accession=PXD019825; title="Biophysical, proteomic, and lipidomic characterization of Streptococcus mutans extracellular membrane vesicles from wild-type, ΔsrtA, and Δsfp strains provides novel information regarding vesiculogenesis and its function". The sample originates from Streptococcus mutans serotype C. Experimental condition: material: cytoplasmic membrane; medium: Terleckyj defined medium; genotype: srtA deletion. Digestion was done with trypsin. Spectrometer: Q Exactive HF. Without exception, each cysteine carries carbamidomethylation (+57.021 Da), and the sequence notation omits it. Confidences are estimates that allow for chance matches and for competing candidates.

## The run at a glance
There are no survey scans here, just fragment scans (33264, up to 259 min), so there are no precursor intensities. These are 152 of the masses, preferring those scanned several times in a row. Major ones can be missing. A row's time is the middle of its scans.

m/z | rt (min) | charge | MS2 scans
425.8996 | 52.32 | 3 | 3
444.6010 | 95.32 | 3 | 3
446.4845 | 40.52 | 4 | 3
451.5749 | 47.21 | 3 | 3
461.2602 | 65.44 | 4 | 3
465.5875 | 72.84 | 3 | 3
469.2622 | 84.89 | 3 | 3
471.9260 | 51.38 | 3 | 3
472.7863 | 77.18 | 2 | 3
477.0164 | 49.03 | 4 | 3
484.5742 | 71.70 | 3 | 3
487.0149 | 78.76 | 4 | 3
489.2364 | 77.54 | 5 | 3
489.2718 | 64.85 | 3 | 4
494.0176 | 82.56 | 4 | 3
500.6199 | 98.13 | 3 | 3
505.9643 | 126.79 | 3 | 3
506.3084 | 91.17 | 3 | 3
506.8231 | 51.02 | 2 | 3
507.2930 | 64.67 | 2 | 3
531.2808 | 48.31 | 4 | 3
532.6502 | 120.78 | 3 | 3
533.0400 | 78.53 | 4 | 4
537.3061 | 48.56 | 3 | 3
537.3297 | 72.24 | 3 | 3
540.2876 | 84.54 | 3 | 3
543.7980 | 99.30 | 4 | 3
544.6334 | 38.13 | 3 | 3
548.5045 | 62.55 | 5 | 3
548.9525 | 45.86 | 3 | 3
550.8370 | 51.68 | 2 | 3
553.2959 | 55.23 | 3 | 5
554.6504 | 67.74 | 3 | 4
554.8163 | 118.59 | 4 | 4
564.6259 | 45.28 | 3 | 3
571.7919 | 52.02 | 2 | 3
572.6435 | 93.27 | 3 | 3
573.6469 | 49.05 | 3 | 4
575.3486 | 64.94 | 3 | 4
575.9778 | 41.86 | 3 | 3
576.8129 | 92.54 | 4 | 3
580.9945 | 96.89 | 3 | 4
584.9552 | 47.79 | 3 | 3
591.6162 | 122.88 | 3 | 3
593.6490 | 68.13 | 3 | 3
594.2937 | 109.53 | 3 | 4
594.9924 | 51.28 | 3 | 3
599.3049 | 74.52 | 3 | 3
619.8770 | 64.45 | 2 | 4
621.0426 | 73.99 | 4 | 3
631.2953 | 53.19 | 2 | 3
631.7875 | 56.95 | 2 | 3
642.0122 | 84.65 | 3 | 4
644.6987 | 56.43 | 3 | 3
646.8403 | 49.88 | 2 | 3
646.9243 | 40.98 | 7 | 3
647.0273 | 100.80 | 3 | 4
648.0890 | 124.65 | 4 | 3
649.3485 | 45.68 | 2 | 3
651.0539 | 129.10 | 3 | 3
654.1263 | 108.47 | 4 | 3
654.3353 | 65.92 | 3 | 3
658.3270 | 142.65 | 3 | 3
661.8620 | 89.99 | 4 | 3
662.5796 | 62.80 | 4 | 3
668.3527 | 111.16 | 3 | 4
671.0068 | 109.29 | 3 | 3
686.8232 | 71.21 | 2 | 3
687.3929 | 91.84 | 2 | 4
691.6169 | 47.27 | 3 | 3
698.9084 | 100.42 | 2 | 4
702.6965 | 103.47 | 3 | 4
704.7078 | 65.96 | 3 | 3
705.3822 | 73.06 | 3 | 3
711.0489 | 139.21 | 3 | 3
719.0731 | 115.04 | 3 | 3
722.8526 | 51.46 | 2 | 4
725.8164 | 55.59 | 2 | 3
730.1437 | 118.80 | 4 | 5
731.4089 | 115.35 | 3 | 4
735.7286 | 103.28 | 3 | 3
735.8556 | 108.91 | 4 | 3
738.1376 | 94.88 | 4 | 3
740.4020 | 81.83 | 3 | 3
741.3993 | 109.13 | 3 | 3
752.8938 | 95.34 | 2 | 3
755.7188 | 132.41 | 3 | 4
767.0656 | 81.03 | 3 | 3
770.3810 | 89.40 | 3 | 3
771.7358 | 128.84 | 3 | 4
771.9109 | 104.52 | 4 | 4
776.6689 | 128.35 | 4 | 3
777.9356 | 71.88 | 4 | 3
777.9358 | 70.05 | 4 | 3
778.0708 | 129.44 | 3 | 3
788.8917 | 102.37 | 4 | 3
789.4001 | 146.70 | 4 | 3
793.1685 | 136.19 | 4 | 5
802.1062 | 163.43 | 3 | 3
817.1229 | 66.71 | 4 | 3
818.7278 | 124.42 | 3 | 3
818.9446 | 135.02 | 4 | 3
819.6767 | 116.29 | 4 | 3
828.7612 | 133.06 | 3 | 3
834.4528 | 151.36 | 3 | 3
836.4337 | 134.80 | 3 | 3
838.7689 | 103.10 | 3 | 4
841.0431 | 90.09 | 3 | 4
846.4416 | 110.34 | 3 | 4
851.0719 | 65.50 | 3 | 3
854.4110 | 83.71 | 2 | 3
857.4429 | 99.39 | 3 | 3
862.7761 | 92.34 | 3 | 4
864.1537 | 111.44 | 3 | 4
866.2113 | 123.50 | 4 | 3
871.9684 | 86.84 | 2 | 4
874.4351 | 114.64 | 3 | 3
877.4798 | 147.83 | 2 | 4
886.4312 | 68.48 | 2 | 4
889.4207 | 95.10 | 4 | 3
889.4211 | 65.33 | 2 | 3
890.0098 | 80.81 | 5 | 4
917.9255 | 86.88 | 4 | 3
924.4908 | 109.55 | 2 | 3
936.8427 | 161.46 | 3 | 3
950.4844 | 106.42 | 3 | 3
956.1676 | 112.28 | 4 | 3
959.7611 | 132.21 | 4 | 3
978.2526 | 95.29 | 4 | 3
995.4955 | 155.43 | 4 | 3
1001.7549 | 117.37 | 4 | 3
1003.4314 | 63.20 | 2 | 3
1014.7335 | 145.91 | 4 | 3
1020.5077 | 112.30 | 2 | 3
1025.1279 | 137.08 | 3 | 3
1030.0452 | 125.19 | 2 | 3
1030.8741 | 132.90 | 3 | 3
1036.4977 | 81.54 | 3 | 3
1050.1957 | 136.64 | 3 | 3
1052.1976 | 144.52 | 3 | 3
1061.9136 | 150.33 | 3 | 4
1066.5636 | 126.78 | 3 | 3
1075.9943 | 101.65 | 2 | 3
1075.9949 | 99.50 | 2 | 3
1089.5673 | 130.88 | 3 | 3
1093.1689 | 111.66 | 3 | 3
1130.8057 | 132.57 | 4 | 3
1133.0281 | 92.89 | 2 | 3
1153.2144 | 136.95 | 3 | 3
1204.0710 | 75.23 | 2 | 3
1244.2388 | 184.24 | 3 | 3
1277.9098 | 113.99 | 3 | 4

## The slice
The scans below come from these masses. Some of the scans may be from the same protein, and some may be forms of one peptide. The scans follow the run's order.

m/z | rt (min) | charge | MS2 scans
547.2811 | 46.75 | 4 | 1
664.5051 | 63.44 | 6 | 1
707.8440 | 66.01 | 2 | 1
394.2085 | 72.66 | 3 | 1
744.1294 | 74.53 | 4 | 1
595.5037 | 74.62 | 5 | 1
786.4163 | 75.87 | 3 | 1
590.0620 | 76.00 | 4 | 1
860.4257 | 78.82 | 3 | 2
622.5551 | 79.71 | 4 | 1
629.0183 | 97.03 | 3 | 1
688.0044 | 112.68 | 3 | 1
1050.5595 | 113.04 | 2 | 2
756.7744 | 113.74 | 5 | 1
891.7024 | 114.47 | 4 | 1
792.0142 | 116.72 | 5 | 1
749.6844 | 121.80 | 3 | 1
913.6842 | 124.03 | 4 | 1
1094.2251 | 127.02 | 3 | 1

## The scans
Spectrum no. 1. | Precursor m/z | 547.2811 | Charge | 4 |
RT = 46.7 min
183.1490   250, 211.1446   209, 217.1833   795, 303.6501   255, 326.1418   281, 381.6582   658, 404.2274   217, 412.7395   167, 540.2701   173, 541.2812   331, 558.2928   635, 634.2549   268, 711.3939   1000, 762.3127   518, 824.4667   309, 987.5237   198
Fragment ions:
404.2274,y(4)
541.2812,y(5) +H
711.3939,y(7) +GL
824.4667,y(8) +L
412.7395,y(8)^2
987.5237,y(9) +Y
634.2549,b(6)
762.3127,b(7) +Q
381.6582,b(7)^2
183.1490,int. PL-28
211.1446,int. PL
Likeliest peptide: AGHHCAQPLINYLGLHSAAR (0.90)
Source protein: Cysteine desulfurase (IGS65_006575, A0AAX1K0X7)

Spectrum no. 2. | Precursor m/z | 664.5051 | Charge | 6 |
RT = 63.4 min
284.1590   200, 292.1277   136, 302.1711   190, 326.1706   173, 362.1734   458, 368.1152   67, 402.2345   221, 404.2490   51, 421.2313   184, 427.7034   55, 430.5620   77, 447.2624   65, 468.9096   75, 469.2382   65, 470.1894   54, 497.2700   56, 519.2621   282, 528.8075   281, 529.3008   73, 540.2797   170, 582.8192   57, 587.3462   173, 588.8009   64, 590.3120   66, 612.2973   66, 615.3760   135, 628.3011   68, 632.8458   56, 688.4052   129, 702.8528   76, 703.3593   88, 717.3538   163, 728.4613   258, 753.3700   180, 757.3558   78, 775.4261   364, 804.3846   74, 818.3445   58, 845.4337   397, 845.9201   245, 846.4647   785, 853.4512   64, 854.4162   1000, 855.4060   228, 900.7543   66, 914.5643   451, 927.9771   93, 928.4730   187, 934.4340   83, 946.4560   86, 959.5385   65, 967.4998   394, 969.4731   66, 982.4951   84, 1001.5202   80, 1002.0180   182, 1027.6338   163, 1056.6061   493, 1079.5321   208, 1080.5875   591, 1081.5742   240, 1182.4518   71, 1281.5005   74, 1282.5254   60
Fragment ions:
402.2345,y(4)
587.3462,y(6) +GK
688.4052,y(7) +T
775.4261,y(8) +S
846.4647,y(9) +A
959.5385,y(10) +I
1056.6061,y(11) +P
528.8075,y(11)^2
927.9771,y(18)^2
1001.5202,y(19)^2 +F
470.1894,b(4)
854.4162,b(7) +RVE
427.7034,b(7)^2
1079.5321,b(9) +PK
540.2797,b(9)^2
588.8009,b(10)^2 +P
430.5620,b(11)^3 +I
702.8528,b(12)^2 +D
468.9096,b(12)^3
845.4337,b(15)^2 +IGD
934.4340,b(8)-17
292.1277,int. YQ
326.1706,int. VEP
703.3593,b(12)^2 iso1
928.4730,y(18)^2 iso1
1002.0180,y(19)^2 iso1
Likeliest peptide: PENERVEPKPIDIGDYQFGFHDDVKPIASTGKGPTK (0.90)
Source protein: Fe-S cluster assembly protein SufB (sufB, A0AAX1K1K6)

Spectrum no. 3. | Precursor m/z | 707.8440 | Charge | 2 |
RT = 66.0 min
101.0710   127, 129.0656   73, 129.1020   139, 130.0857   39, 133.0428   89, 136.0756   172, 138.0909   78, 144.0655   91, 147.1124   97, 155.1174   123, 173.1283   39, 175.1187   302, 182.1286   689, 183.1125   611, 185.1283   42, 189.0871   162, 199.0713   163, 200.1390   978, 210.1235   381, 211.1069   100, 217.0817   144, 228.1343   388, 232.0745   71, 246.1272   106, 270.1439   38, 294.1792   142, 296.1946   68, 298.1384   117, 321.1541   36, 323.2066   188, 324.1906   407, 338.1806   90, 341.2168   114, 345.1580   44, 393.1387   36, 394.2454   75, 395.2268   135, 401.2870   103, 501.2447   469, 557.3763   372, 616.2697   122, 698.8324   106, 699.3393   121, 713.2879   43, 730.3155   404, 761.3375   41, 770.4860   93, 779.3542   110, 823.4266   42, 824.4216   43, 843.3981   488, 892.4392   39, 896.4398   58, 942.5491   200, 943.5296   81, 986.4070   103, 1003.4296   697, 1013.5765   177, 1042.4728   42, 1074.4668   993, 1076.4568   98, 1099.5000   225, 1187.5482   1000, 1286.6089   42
Fragment ions:
175.1187,y(1) +R
338.1806,y(2) +Y
501.2447,y(3) +Y
616.2697,y(4) +D
730.3155,y(5) +N
843.3981,y(6) +L
1003.4296,y(7) +C
1074.4668,y(8) +A
1187.5482,y(9) +L
1286.6089,y(10) +V
228.1343,b(2) +QV
341.2168,b(3) +L
321.1541,y(2)-17
713.2879,y(5)-17
986.4070,y(7)-17
210.1235,b(2)-18
211.1069,b(2)-17
323.2066,b(3)-18
324.1906,b(3)-17
394.2454,b(4)-18
395.2268,b(4)-17
101.0710,a(1)
200.1390,a(2)
698.8324,precursor-18^2
185.1283,int. LA
232.0745,int. AC
345.1580,int. LAC
393.1387,int. NDY
133.0428,Imm-C(cam)
136.0756,Imm-Y
699.3393,precursor-18^2 iso1
Likeliest peptide: QVLACLNDYYR (0.99)
Source protein: Cysteine desulfurase (IGS65_006575, A0AAX1K0X7)

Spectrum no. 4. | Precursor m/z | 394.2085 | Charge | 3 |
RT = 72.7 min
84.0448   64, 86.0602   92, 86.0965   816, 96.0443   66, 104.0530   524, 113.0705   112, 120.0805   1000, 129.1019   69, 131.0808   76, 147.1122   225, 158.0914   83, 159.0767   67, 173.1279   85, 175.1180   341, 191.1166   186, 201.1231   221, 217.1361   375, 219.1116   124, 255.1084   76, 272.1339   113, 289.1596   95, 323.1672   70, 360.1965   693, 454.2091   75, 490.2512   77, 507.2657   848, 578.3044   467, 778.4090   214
Fragment ions:
175.1180,y(1) +R
289.1596,y(2) +N
360.1965,y(3) +A
507.2657,y(4) +F
578.3044,y(5) +A
778.4090,y(7) +SI
159.0767,b(2) +GT
158.0914,y(1)-17
272.1339,y(2)-17
131.0808,a(2)
173.1279,int. LS-28
191.1166,int. AF-28
201.1231,int. LS
219.1116,int. AF
86.0965,Imm-L/I
104.0530,Imm-M
120.0805,Imm-F
Likeliest peptide: GTMLSIAFANR (0.99)
Source protein: Fe-S cluster assembly protein SufB (sufB, A0AAX1K1K6)

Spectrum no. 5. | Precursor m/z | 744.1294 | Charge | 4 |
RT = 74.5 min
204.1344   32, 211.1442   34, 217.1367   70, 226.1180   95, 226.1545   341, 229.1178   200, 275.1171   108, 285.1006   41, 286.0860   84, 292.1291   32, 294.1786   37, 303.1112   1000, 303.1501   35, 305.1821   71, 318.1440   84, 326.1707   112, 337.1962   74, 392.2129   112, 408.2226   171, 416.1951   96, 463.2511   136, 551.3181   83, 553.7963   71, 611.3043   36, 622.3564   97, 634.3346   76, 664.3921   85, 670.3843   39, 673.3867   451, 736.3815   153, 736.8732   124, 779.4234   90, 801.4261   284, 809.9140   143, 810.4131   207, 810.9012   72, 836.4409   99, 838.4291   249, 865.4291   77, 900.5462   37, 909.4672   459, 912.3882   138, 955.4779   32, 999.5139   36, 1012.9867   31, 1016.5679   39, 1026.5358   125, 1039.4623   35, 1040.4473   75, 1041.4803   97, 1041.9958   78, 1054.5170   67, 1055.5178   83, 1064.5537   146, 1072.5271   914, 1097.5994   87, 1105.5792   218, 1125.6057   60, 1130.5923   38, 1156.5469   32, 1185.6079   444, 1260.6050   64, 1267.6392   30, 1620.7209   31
Fragment ions:
204.1344,y(2) +GK
305.1821,y(3) +T
392.2129,y(4) +S
463.2511,y(5) +A
673.3867,y(7) +PI
337.1962,y(7)^2
900.5462,y(9) +VK
1130.5923,y(11) +DD
1267.6392,y(12) +H
634.3346,y(12)^2
736.3815,y(14)^2 +GF
809.9140,y(15)^2 +F
955.4779,y(17)^2 +YQ
1012.9867,y(18)^2 +D
1041.4803,y(19)^2 +G
1260.6050,y(23)^2
229.1178,b(2) +VE
326.1707,b(3) +P
551.3181,b(5) +KP
664.3921,b(6) +I
779.4234,b(7) +D
1064.5537,b(10) +IGD
865.4291,y(16)-17^2
611.3043,int. PIDIGD
810.4131,y(15)^2 iso1
Likeliest peptide: VEPKPIDIGDYQFGFHDDVKPIASTGK (0.99)
Source protein: Fe-S cluster assembly protein SufB (sufB, A0AAX1K1K6)
Likely also present: NGMIYATDTLNFK, charge 2, m/z 744.36; its peaks: y(2) 294.1786, b(3) 303.1112, y(3) 408.2226, b(4) 416.1951, y(5) 622.3564, y(7) 838.4291, y(8) 909.4672, y(9) 1072.5271, y(10) 1185.6079

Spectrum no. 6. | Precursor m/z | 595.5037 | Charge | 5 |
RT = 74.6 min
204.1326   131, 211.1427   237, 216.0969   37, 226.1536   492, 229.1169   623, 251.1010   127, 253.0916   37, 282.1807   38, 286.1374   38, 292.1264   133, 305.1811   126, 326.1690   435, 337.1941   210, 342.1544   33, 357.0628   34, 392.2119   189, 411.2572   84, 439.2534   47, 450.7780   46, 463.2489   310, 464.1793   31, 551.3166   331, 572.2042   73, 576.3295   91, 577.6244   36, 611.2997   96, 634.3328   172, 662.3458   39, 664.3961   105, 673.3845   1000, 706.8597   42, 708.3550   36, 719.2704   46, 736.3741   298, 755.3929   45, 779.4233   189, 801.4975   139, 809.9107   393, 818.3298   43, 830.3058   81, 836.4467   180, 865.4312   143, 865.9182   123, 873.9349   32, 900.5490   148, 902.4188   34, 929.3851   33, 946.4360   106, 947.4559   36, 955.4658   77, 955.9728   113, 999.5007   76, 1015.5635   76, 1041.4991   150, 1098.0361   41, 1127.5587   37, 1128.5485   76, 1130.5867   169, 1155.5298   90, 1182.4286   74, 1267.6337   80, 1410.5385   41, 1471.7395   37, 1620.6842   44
Same neutral mass as scan 5, in a different charge state and at about the same time. Recurring here: scan 5's y(9), y(11), y(12), y(12)^2, y(14)^2, y(15)^2, y(17)^2 and y(19)^2.
Fragment ions:
204.1326,y(2) +GK
305.1811,y(3) +T
392.2119,y(4) +S
463.2489,y(5) +A
576.3295,y(6) +I
673.3845,y(7) +P
337.1941,y(7)^2
900.5490,y(9) +VK
450.7780,y(9)^2
1015.5635,y(10) +D
1130.5867,y(11) +D
1267.6337,y(12) +H
634.3328,y(12)^2
1471.7395,y(14) +GF
736.3741,y(14)^2
809.9107,y(15)^2 +F
873.9349,y(16)^2 +Q
955.4658,y(17)^2 +Y
1041.4991,y(19)^2 +GD
1098.0361,y(20)^2 +I
1155.5298,y(21)^2 +D
229.1169,b(2) +VE
326.1690,b(3) +P
551.3166,b(5) +KP
664.3961,b(6) +I
779.4233,b(7) +D
865.4312,y(16)-17^2
211.1427,int. PI
226.1536,int. PK
253.0916,int. HD
282.1807,int. PIA
286.1374,int. DIG
292.1264,int. YQ
342.1544,int. GFH
439.2534,int. PIDI
611.2997,int. PIDIGD
955.9728,y(17)^2 iso1
Likeliest peptide: VEPKPIDIGDYQFGFHDDVKPIASTGK (0.99)
Source protein: Fe-S cluster assembly protein SufB (sufB, A0AAX1K1K6)

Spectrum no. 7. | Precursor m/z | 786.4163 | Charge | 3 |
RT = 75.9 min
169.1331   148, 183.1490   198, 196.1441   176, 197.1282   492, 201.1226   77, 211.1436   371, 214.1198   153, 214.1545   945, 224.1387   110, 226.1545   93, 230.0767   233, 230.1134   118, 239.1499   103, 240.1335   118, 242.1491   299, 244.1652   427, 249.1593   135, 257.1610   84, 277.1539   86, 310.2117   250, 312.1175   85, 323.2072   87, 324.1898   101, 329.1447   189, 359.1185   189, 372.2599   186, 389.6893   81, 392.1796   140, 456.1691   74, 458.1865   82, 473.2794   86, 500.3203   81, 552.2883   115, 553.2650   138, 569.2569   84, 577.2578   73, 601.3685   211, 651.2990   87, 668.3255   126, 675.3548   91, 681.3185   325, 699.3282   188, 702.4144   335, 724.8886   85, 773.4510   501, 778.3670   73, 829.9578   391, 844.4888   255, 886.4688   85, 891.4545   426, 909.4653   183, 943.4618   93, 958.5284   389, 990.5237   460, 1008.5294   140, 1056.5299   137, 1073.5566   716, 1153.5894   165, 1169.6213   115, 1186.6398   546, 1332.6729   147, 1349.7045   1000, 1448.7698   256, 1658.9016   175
Fragment ions:
244.1652,y(2) +PK
372.2599,y(3) +K
500.3203,y(4) +Q
601.3685,y(5) +T
702.4144,y(6) +T
773.4510,y(7) +A
844.4888,y(8) +A
958.5284,y(9) +N
1073.5566,y(10) +D
1186.6398,y(11) +L
1349.7045,y(12) +Y
675.3548,y(12)^2
1448.7698,y(13) +V
724.8886,y(13)^2
1658.9016,y(15) +PL
829.9578,y(15)^2
242.1491,b(2) +QI
699.3282,b(6)
909.4653,b(8) +PL
1008.5294,b(9) +V
226.1545,y(2)-18
1056.5299,y(10)-17
1169.6213,y(11)-17
1332.6729,y(12)-17
224.1387,b(2)-18
323.2072,b(3)-18
324.1898,b(3)-17
553.2650,b(5)-17
681.3185,b(6)-18
778.3670,b(7)-18
891.4545,b(8)-18
990.5237,b(9)-18
1153.5894,b(10)-18
214.1545,a(2)
183.1490,int. PL-28
211.1436,int. PL
214.1198,int. VN
230.0767,int. ND
230.1134,int. TQ
249.1593,int. YL-28
257.1610,int. QK
277.1539,int. YL
310.2117,int. PLV
329.1447,int. VND
359.1185,int. NDE
392.1796,int. YLD
456.1691,int. NDEP
458.1865,int. VNDE
Likeliest peptide: QIVNDEPLVYLDNAATTQKPK (0.99)
Source protein: Cysteine desulfurase (IGS65_006575, A0AAX1K0X7)

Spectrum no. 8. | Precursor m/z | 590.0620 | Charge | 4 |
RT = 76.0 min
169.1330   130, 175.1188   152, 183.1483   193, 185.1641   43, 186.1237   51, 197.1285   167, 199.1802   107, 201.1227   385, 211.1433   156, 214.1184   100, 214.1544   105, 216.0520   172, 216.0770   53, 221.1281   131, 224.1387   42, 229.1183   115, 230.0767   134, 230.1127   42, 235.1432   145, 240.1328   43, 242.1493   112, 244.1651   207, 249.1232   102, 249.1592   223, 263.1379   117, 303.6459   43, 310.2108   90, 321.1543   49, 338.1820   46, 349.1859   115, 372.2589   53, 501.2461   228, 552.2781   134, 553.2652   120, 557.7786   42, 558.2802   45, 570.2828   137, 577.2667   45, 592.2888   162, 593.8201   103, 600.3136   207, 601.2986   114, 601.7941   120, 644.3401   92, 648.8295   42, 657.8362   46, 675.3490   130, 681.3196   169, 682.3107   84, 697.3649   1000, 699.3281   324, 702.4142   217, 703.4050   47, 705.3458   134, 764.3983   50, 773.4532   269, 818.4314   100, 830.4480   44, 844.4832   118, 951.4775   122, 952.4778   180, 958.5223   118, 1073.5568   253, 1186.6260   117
The same neutral mass as scan 7, in a different charge state and at about the same time. Shared peaks include scan 7's y(3), y(6), y(7), y(8), y(9), y(10), y(11) and y(12)^2.
Fragment ions:
244.1651,y(2) +PK
372.2589,y(3) +K
702.4142,y(6) +TTQ
773.4532,y(7) +A
844.4832,y(8) +A
958.5223,y(9) +N
1073.5568,y(10) +D
1186.6260,y(11) +L
593.8201,y(11)^2
675.3490,y(12)^2 +Y
242.1493,b(2) +QI
570.2828,b(5) +VND
699.3281,b(6) +E
224.1387,b(2)-18
552.2781,b(5)-18
553.2652,b(5)-17
681.3196,b(6)-18
682.3107,b(6)-17
214.1544,a(2)
310.2108,int. PLV
Likeliest peptide: QIVNDEPLVYLDNAATTQKPK (0.99)
Source protein: Cysteine desulfurase (IGS65_006575, A0AAX1K0X7)

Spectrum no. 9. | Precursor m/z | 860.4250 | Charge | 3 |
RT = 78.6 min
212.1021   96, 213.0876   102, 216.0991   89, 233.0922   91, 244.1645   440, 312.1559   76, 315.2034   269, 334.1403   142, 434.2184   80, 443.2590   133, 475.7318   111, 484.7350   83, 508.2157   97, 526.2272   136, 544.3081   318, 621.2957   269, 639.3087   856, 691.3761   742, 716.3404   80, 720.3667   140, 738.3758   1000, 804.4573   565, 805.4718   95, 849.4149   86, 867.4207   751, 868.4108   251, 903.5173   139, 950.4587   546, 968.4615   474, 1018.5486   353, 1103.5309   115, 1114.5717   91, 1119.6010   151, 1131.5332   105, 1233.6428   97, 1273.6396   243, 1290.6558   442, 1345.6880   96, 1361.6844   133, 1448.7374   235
Fragment ions:
244.1645,y(2) +PK
315.2034,y(3) +A
443.2590,y(4) +Q
544.3081,y(5) +T
691.3761,y(6) +F
804.4573,y(7) +I
903.5173,y(8) +V
1018.5486,y(9) +D
1119.6010,y(10) +T
1233.6428,y(11) +N
1290.6558,y(12) +G
1361.6844,y(13) +A
1448.7374,y(14) +S
526.2272,b(5)
639.3087,b(6) +L
738.3758,b(7) +V
867.4207,b(8) +E
434.2184,b(8)^2
968.4615,b(9) +T
484.7350,b(9)^2
1131.5332,b(10) +Y
1273.6396,y(12)-17
508.2157,b(5)-18
621.2957,b(6)-18
720.3667,b(7)-18
849.4149,b(8)-18
950.4587,b(9)-18
475.7318,b(9)-18^2
1103.5309,a(10)
216.0991,int. NT
Likeliest peptide: HTDATLVETYSAGNTDVIFTQAPK (0.99)
Source protein: DUF1827 family protein (IGS65_005145, A0AAX1JZI8)

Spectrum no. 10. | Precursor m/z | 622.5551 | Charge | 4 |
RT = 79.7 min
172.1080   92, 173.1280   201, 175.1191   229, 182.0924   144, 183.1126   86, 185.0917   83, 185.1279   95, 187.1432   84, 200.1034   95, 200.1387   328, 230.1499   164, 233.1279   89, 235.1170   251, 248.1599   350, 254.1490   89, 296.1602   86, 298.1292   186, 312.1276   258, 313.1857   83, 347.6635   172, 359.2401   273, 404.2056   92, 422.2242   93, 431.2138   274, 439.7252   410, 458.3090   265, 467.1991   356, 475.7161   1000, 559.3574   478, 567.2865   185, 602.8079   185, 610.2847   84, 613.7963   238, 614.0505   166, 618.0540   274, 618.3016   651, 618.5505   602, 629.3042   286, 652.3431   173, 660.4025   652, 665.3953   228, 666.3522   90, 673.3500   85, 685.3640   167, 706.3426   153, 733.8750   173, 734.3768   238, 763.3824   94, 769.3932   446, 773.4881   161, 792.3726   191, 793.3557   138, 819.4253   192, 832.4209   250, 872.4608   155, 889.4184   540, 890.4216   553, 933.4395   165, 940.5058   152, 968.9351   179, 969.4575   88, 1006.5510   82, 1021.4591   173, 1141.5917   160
Fragment ions: -
Likeliest peptide: unassigned
Some peaks fit a peptide that may have been co-isolated: SKPHVNIGTIGHVDHGKTTLTAAITTVLAR, charge 5, m/z 622.55; its peaks: y(1) 175.1191, b(3) 313.1857, y(3) 359.2401, y(4) 458.3090, y(5) 559.3574, y(6) 660.4025, y(7) 773.4881

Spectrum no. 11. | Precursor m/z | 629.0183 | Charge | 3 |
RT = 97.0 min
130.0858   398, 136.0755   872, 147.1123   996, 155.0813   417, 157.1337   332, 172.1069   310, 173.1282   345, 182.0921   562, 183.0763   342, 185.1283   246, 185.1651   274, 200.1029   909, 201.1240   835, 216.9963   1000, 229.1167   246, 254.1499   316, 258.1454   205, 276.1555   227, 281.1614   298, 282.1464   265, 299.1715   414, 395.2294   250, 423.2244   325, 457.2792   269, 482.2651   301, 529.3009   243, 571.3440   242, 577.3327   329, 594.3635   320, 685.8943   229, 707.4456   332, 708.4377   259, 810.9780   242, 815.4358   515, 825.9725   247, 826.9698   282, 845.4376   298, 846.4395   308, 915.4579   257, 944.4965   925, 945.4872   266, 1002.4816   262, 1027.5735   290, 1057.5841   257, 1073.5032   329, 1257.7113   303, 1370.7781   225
Fragment ions: -
Likeliest peptide: unassigned

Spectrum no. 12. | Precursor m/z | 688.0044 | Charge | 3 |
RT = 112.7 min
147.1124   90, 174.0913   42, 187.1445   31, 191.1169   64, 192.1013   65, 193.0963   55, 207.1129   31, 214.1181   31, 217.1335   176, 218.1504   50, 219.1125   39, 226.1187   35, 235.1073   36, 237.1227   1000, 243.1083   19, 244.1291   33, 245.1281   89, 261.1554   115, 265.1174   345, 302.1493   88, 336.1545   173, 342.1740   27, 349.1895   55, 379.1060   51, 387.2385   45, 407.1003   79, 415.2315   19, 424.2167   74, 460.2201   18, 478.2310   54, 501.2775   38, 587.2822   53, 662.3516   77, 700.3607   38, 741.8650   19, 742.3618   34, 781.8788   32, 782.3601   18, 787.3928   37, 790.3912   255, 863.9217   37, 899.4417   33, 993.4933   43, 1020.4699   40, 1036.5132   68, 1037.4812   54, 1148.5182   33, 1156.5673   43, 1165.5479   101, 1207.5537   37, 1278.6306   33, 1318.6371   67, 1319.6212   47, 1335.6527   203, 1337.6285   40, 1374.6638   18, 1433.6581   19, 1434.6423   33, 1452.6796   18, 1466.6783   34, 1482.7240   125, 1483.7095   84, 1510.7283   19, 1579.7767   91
Fragment ions: -
Likeliest peptide: unknown

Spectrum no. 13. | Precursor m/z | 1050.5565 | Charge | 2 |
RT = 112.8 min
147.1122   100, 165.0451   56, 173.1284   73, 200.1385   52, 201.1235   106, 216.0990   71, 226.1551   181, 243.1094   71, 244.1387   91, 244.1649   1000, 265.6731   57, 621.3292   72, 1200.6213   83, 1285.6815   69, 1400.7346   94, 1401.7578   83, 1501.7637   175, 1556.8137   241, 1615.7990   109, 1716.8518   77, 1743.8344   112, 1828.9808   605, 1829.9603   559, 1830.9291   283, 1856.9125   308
Fragment ions: -
Likeliest peptide: no reliable match

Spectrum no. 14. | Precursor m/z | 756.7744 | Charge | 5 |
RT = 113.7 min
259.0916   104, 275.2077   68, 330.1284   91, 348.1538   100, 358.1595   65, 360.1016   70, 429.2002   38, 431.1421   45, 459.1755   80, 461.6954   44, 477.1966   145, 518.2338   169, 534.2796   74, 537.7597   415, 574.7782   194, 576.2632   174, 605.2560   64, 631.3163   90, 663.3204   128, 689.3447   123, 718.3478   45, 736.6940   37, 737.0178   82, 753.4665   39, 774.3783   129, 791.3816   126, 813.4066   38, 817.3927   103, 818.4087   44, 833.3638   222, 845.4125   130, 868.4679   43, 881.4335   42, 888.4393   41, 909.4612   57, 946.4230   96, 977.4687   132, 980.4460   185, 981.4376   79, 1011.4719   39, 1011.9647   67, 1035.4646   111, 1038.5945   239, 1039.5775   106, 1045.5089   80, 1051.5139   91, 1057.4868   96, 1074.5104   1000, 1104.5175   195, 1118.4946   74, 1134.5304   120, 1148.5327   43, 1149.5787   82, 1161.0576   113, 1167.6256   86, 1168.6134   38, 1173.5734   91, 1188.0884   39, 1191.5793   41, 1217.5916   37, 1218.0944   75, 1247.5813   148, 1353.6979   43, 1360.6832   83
Fragment ions:
534.2796,y(4)
663.3204,y(5) +E
791.3816,y(6) +Q
977.4687,y(7) +W
1074.5104,y(8) +P
537.7597,y(8)^2
1173.5734,y(9) +V
881.4335,y(14)^2
1011.4719,y(16)^2 +ME
1104.5175,y(18)^2 +SV
736.6940,y(18)^3
1161.0576,y(19)^2 +I
774.3783,y(19)^3
1217.5916,y(20)^2 +L
348.1538,b(3) +FAE
477.1966,b(4) +E
576.2632,b(5) +V
689.3447,b(6) +L
817.3927,b(7) +Q
888.4393,b(8) +A
1118.4946,b(10) +DD
1247.5813,b(22)^2
1057.4868,y(8)-17
259.0916,int. EE
330.1284,int. AEE
358.1595,int. EEV
360.1016,int. DDE
431.1421,int. ADDE
1011.9647,y(16)^2 iso1
1218.0944,y(20)^2 iso1
Likeliest peptide: FAEEVLQADDEVLISVMEHHSNIVPWQEACRK (0.90)
Source protein: Cysteine desulfurase (IGS65_006575, A0AAX1K0X7)
Likely also present: AM[Oxidation]VETGIDFLAAGIGNIHGPYPANWEGLDLDHLKK, charge 5, m/z 756.58; its peaks: y(2) 275.2077, b(6) 605.2560, b(8) 833.3638, y(9) 1038.5945, y(10) 1167.6256

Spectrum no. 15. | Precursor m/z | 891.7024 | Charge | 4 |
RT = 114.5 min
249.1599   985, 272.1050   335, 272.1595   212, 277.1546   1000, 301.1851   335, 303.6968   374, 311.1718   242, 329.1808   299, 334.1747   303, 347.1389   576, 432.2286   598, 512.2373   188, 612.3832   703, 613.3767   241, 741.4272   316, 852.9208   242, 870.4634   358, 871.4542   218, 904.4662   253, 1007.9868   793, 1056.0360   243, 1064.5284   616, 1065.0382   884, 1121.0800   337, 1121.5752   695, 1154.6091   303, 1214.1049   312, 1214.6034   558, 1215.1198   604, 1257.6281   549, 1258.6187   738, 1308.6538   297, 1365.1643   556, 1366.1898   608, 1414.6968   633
Fragment ions:
612.3832,y(5)
741.4272,y(6) +E
870.4634,y(7) +E
1007.9868,y(16)^2
1064.5284,y(17)^2 +I
1121.0800,y(18)^2 +L
1214.1049,y(19)^2 +W
1257.6281,y(20)^2 +S
1365.1643,y(22)^2 +NT
1414.6968,y(23)^2 +V
347.1389,b(4)
1056.0360,y(17)-17^2
272.1050,b(3)-18
329.1808,int. SAGI
334.1747,int. GIY
1065.0382,y(17)^2 iso1
1121.5752,y(18)^2 iso1
1214.6034,y(19)^2 iso1
Likeliest peptide: MSAGIYIVNTSWLIEQMEKENQKEEPINLR (0.90)
Source protein: Glycogen biosynthesis protein GlgD (glgD, Q8DT54)

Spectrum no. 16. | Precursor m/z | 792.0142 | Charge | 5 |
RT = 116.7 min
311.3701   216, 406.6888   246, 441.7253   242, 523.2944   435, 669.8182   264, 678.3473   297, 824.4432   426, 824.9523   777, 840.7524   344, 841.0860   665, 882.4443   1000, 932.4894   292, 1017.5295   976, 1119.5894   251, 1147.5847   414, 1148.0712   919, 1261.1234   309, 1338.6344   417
Fragment ions:
523.2944,y(4)
882.4443,y(7) +PFD
441.7253,y(7)^2
824.4432,y(14)^2
932.4894,y(16)^2 +TD
1017.5295,y(18)^2 +GL
1147.5847,y(20)^2 +ME
840.7524,y(22)^3 +PE
678.3473,b(6)
1119.5894,b(11)
824.9523,y(14)^2 iso1
841.0860,y(22)^3 iso1
Likeliest peptide: IDKYSAILGSAIGFPEMEGLTDTRPLANLPFDGKYR (0.90)
Source protein: Glycogen biosynthesis protein GlgD (glgD, Q8DT54)

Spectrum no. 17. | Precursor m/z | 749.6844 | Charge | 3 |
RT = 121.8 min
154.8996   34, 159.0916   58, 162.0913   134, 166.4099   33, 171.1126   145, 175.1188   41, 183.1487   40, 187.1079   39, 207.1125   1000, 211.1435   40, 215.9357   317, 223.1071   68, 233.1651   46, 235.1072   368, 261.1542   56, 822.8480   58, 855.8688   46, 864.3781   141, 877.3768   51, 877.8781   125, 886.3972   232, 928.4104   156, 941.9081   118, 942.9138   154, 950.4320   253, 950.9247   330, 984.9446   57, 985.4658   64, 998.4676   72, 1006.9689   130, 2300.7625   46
Fragment ions:
886.3972,y(15)^2
950.4320,y(17)^2 +AG
1006.9689,y(18)^2 +L
235.1072,b(2) +AY
877.8781,y(15)-17^2
941.9081,y(17)-17^2
998.4676,y(18)-17^2
207.1125,a(2)
Likeliest peptide: AYLAGASAQYESEVVYHNM[Oxidation]K (0.60); else another sequence or form (0.40)
Source protein: Fe-S cluster assembly protein SufB (sufB, A0AAX1K1K6), if the peptide is right

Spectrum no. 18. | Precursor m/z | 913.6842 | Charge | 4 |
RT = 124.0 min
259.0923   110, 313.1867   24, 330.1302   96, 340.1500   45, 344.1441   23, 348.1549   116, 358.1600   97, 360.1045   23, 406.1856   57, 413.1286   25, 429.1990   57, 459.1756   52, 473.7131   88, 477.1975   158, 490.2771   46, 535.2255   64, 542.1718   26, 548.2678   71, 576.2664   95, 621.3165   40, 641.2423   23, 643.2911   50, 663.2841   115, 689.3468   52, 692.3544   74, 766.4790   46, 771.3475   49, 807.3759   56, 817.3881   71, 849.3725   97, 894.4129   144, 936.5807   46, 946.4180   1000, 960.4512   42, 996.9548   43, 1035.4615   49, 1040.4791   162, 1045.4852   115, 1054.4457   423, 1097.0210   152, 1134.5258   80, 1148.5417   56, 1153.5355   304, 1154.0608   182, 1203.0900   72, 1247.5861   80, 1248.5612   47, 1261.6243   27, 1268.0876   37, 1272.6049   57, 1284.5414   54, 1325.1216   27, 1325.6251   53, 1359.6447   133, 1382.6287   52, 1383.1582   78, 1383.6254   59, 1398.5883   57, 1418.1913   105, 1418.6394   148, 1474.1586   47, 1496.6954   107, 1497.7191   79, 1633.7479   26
Relative to scan 14, the neutral mass is about 128.13 Da lighter. Shared peaks include scan 14's b(3), b(4), b(5), b(6) and b(22)^2. Moved by the same mass, divided by the ion's charge: that scan's y(14)^2 to 817.3881 (y(13)^2 here).
Fragment ions:
406.1856,y(3) +ACR
535.2255,y(4) +E
663.2841,y(5) +Q
849.3725,y(6) +W
946.4180,y(7) +P
473.7131,y(7)^2
1045.4852,y(8) +V
1272.6049,y(10) +NI
1359.6447,y(11) +S
1496.6954,y(12) +H
1633.7479,y(13) +H
817.3881,y(13)^2
996.9548,y(16)^2 +VME
1040.4791,y(17)^2 +S
1097.0210,y(18)^2 +I
1203.0900,y(20)^2 +VL
1325.1216,y(22)^2 +DE
1382.6287,y(23)^2 +D
348.1549,b(3) +FAE
477.1975,b(4) +E
576.2664,b(5) +V
689.3468,b(6) +L
1247.5861,b(22)^2
548.2678,a(5)
259.0923,int. EE
313.1867,int. LQA
330.1302,int. AEE
340.1500,int. EEV-18
344.1441,int. DEV
358.1600,int. EEV
360.1045,int. DDE
429.1990,int. AEEV
1325.6251,y(22)^2 iso1
Likeliest peptide: FAEEVLQADDEVLISVMEHHSNIVPWQEACR (0.99)
Source protein: Cysteine desulfurase (IGS65_006575, A0AAX1K0X7)
Likely also present: NKSPLLIGLGEGYNMVCSDAMAMIR, charge 3, m/z 914.12; its peaks: y(4) 490.2771, y(5) 621.3165, y(6) 692.3544, b(7) 766.4790, y(8) 894.4129, b(9) 936.5807, y(9) 1054.4457, y(12) 1398.5883

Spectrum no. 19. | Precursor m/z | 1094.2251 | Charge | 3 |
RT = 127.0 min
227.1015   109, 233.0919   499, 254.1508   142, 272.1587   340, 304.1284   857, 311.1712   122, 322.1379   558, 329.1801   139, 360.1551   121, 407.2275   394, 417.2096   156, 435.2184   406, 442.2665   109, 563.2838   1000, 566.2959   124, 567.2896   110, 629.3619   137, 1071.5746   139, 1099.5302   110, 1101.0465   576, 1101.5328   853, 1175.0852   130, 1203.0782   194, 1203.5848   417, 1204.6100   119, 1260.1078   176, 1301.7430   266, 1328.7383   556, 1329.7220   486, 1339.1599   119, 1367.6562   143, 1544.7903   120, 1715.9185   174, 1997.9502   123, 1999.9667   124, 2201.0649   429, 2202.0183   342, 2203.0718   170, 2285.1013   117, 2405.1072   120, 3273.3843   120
Fragment ions:
563.2838,y(5)
1071.5746,y(10)
1328.7383,y(12) +TR
1544.7903,y(14) +TD
2201.0649,y(20)
1101.0465,y(20)^2
1203.0782,y(22)^2 +GF
322.1379,b(3) +YSA
435.2184,b(4) +I
233.0919,b(2)-18
304.1284,b(3)-18
417.2096,b(4)-18
407.2275,a(4)
227.1015,int. PE
272.1587,int. SAI
329.1801,int. LGSA
360.1551,int. PFD
1203.5848,y(22)^2 iso1
Likeliest peptide: YSAILGSAIGFPEMEGLTDTRPLANLPFDGK (0.90)
Source protein: Glycogen biosynthesis protein GlgD (glgD, Q8DT54)

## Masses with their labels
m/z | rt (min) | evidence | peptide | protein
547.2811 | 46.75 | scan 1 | AGHHCAQPLINYLGLHSAAR | Cysteine desulfurase (A0AAX1K0X7)
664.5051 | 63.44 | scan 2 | PENERVEPKPIDIGDYQFGFHDDVKPIASTGKGPTK | sufB
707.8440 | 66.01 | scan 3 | QVLACLNDYYR | Cysteine desulfurase (A0AAX1K0X7)
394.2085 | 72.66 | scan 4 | GTMLSIAFANR | sufB
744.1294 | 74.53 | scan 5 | VEPKPIDIGDYQFGFHDDVKPIASTGK | sufB
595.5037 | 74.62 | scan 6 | VEPKPIDIGDYQFGFHDDVKPIASTGK | sufB
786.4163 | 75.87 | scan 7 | QIVNDEPLVYLDNAATTQKPK | Cysteine desulfurase (A0AAX1K0X7)
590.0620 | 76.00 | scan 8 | QIVNDEPLVYLDNAATTQKPK | Cysteine desulfurase (A0AAX1K0X7)
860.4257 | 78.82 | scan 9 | HTDATLVETYSAGNTDVIFTQAPK | DUF1827 family protein (A0AAX1JZI8)
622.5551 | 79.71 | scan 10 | no label | -
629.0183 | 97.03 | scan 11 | no label | -
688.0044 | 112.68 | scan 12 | no label | -
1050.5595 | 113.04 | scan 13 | no label | -
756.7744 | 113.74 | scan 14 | FAEEVLQADDEVLISVMEHHSNIVPWQEACRK | Cysteine desulfurase (A0AAX1K0X7)
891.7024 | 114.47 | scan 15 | MSAGIYIVNTSWLIEQMEKENQKEEPINLR | glgD
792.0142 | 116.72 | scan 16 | IDKYSAILGSAIGFPEMEGLTDTRPLANLPFDGKYR | glgD
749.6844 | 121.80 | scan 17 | AYLAGASAQYESEVVYHNM[Oxidation]K (uncertain) | sufB, if the peptide is right
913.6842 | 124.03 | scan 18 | FAEEVLQADDEVLISVMEHHSNIVPWQEACR | Cysteine desulfurase (A0AAX1K0X7)
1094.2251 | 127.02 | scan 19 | YSAILGSAIGFPEMEGLTDTRPLANLPFDGK | glgD

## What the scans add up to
- Scans 1, 3, 7, 8, 14 and 18: 5 peptides of Cysteine desulfurase (IGS65_006575, A0AAX1K0X7). These scans cover residues 17-48, 104-135 and 360-379 of its 409 residues.
- Scans 2, 4, 5 and 6: 3 peptides of Fe-S cluster assembly protein SufB (sufB, A0AAX1K1K6). These scans cover residues 2-37 and 317-327 of its 471 residues. Scan 17 may belong here too.
- Scans 15, 16 and 19: 3 peptides of Glycogen biosynthesis protein GlgD (glgD, Q8DT54). These scans cover residues 3-38 and 189-218 of its 377 residues.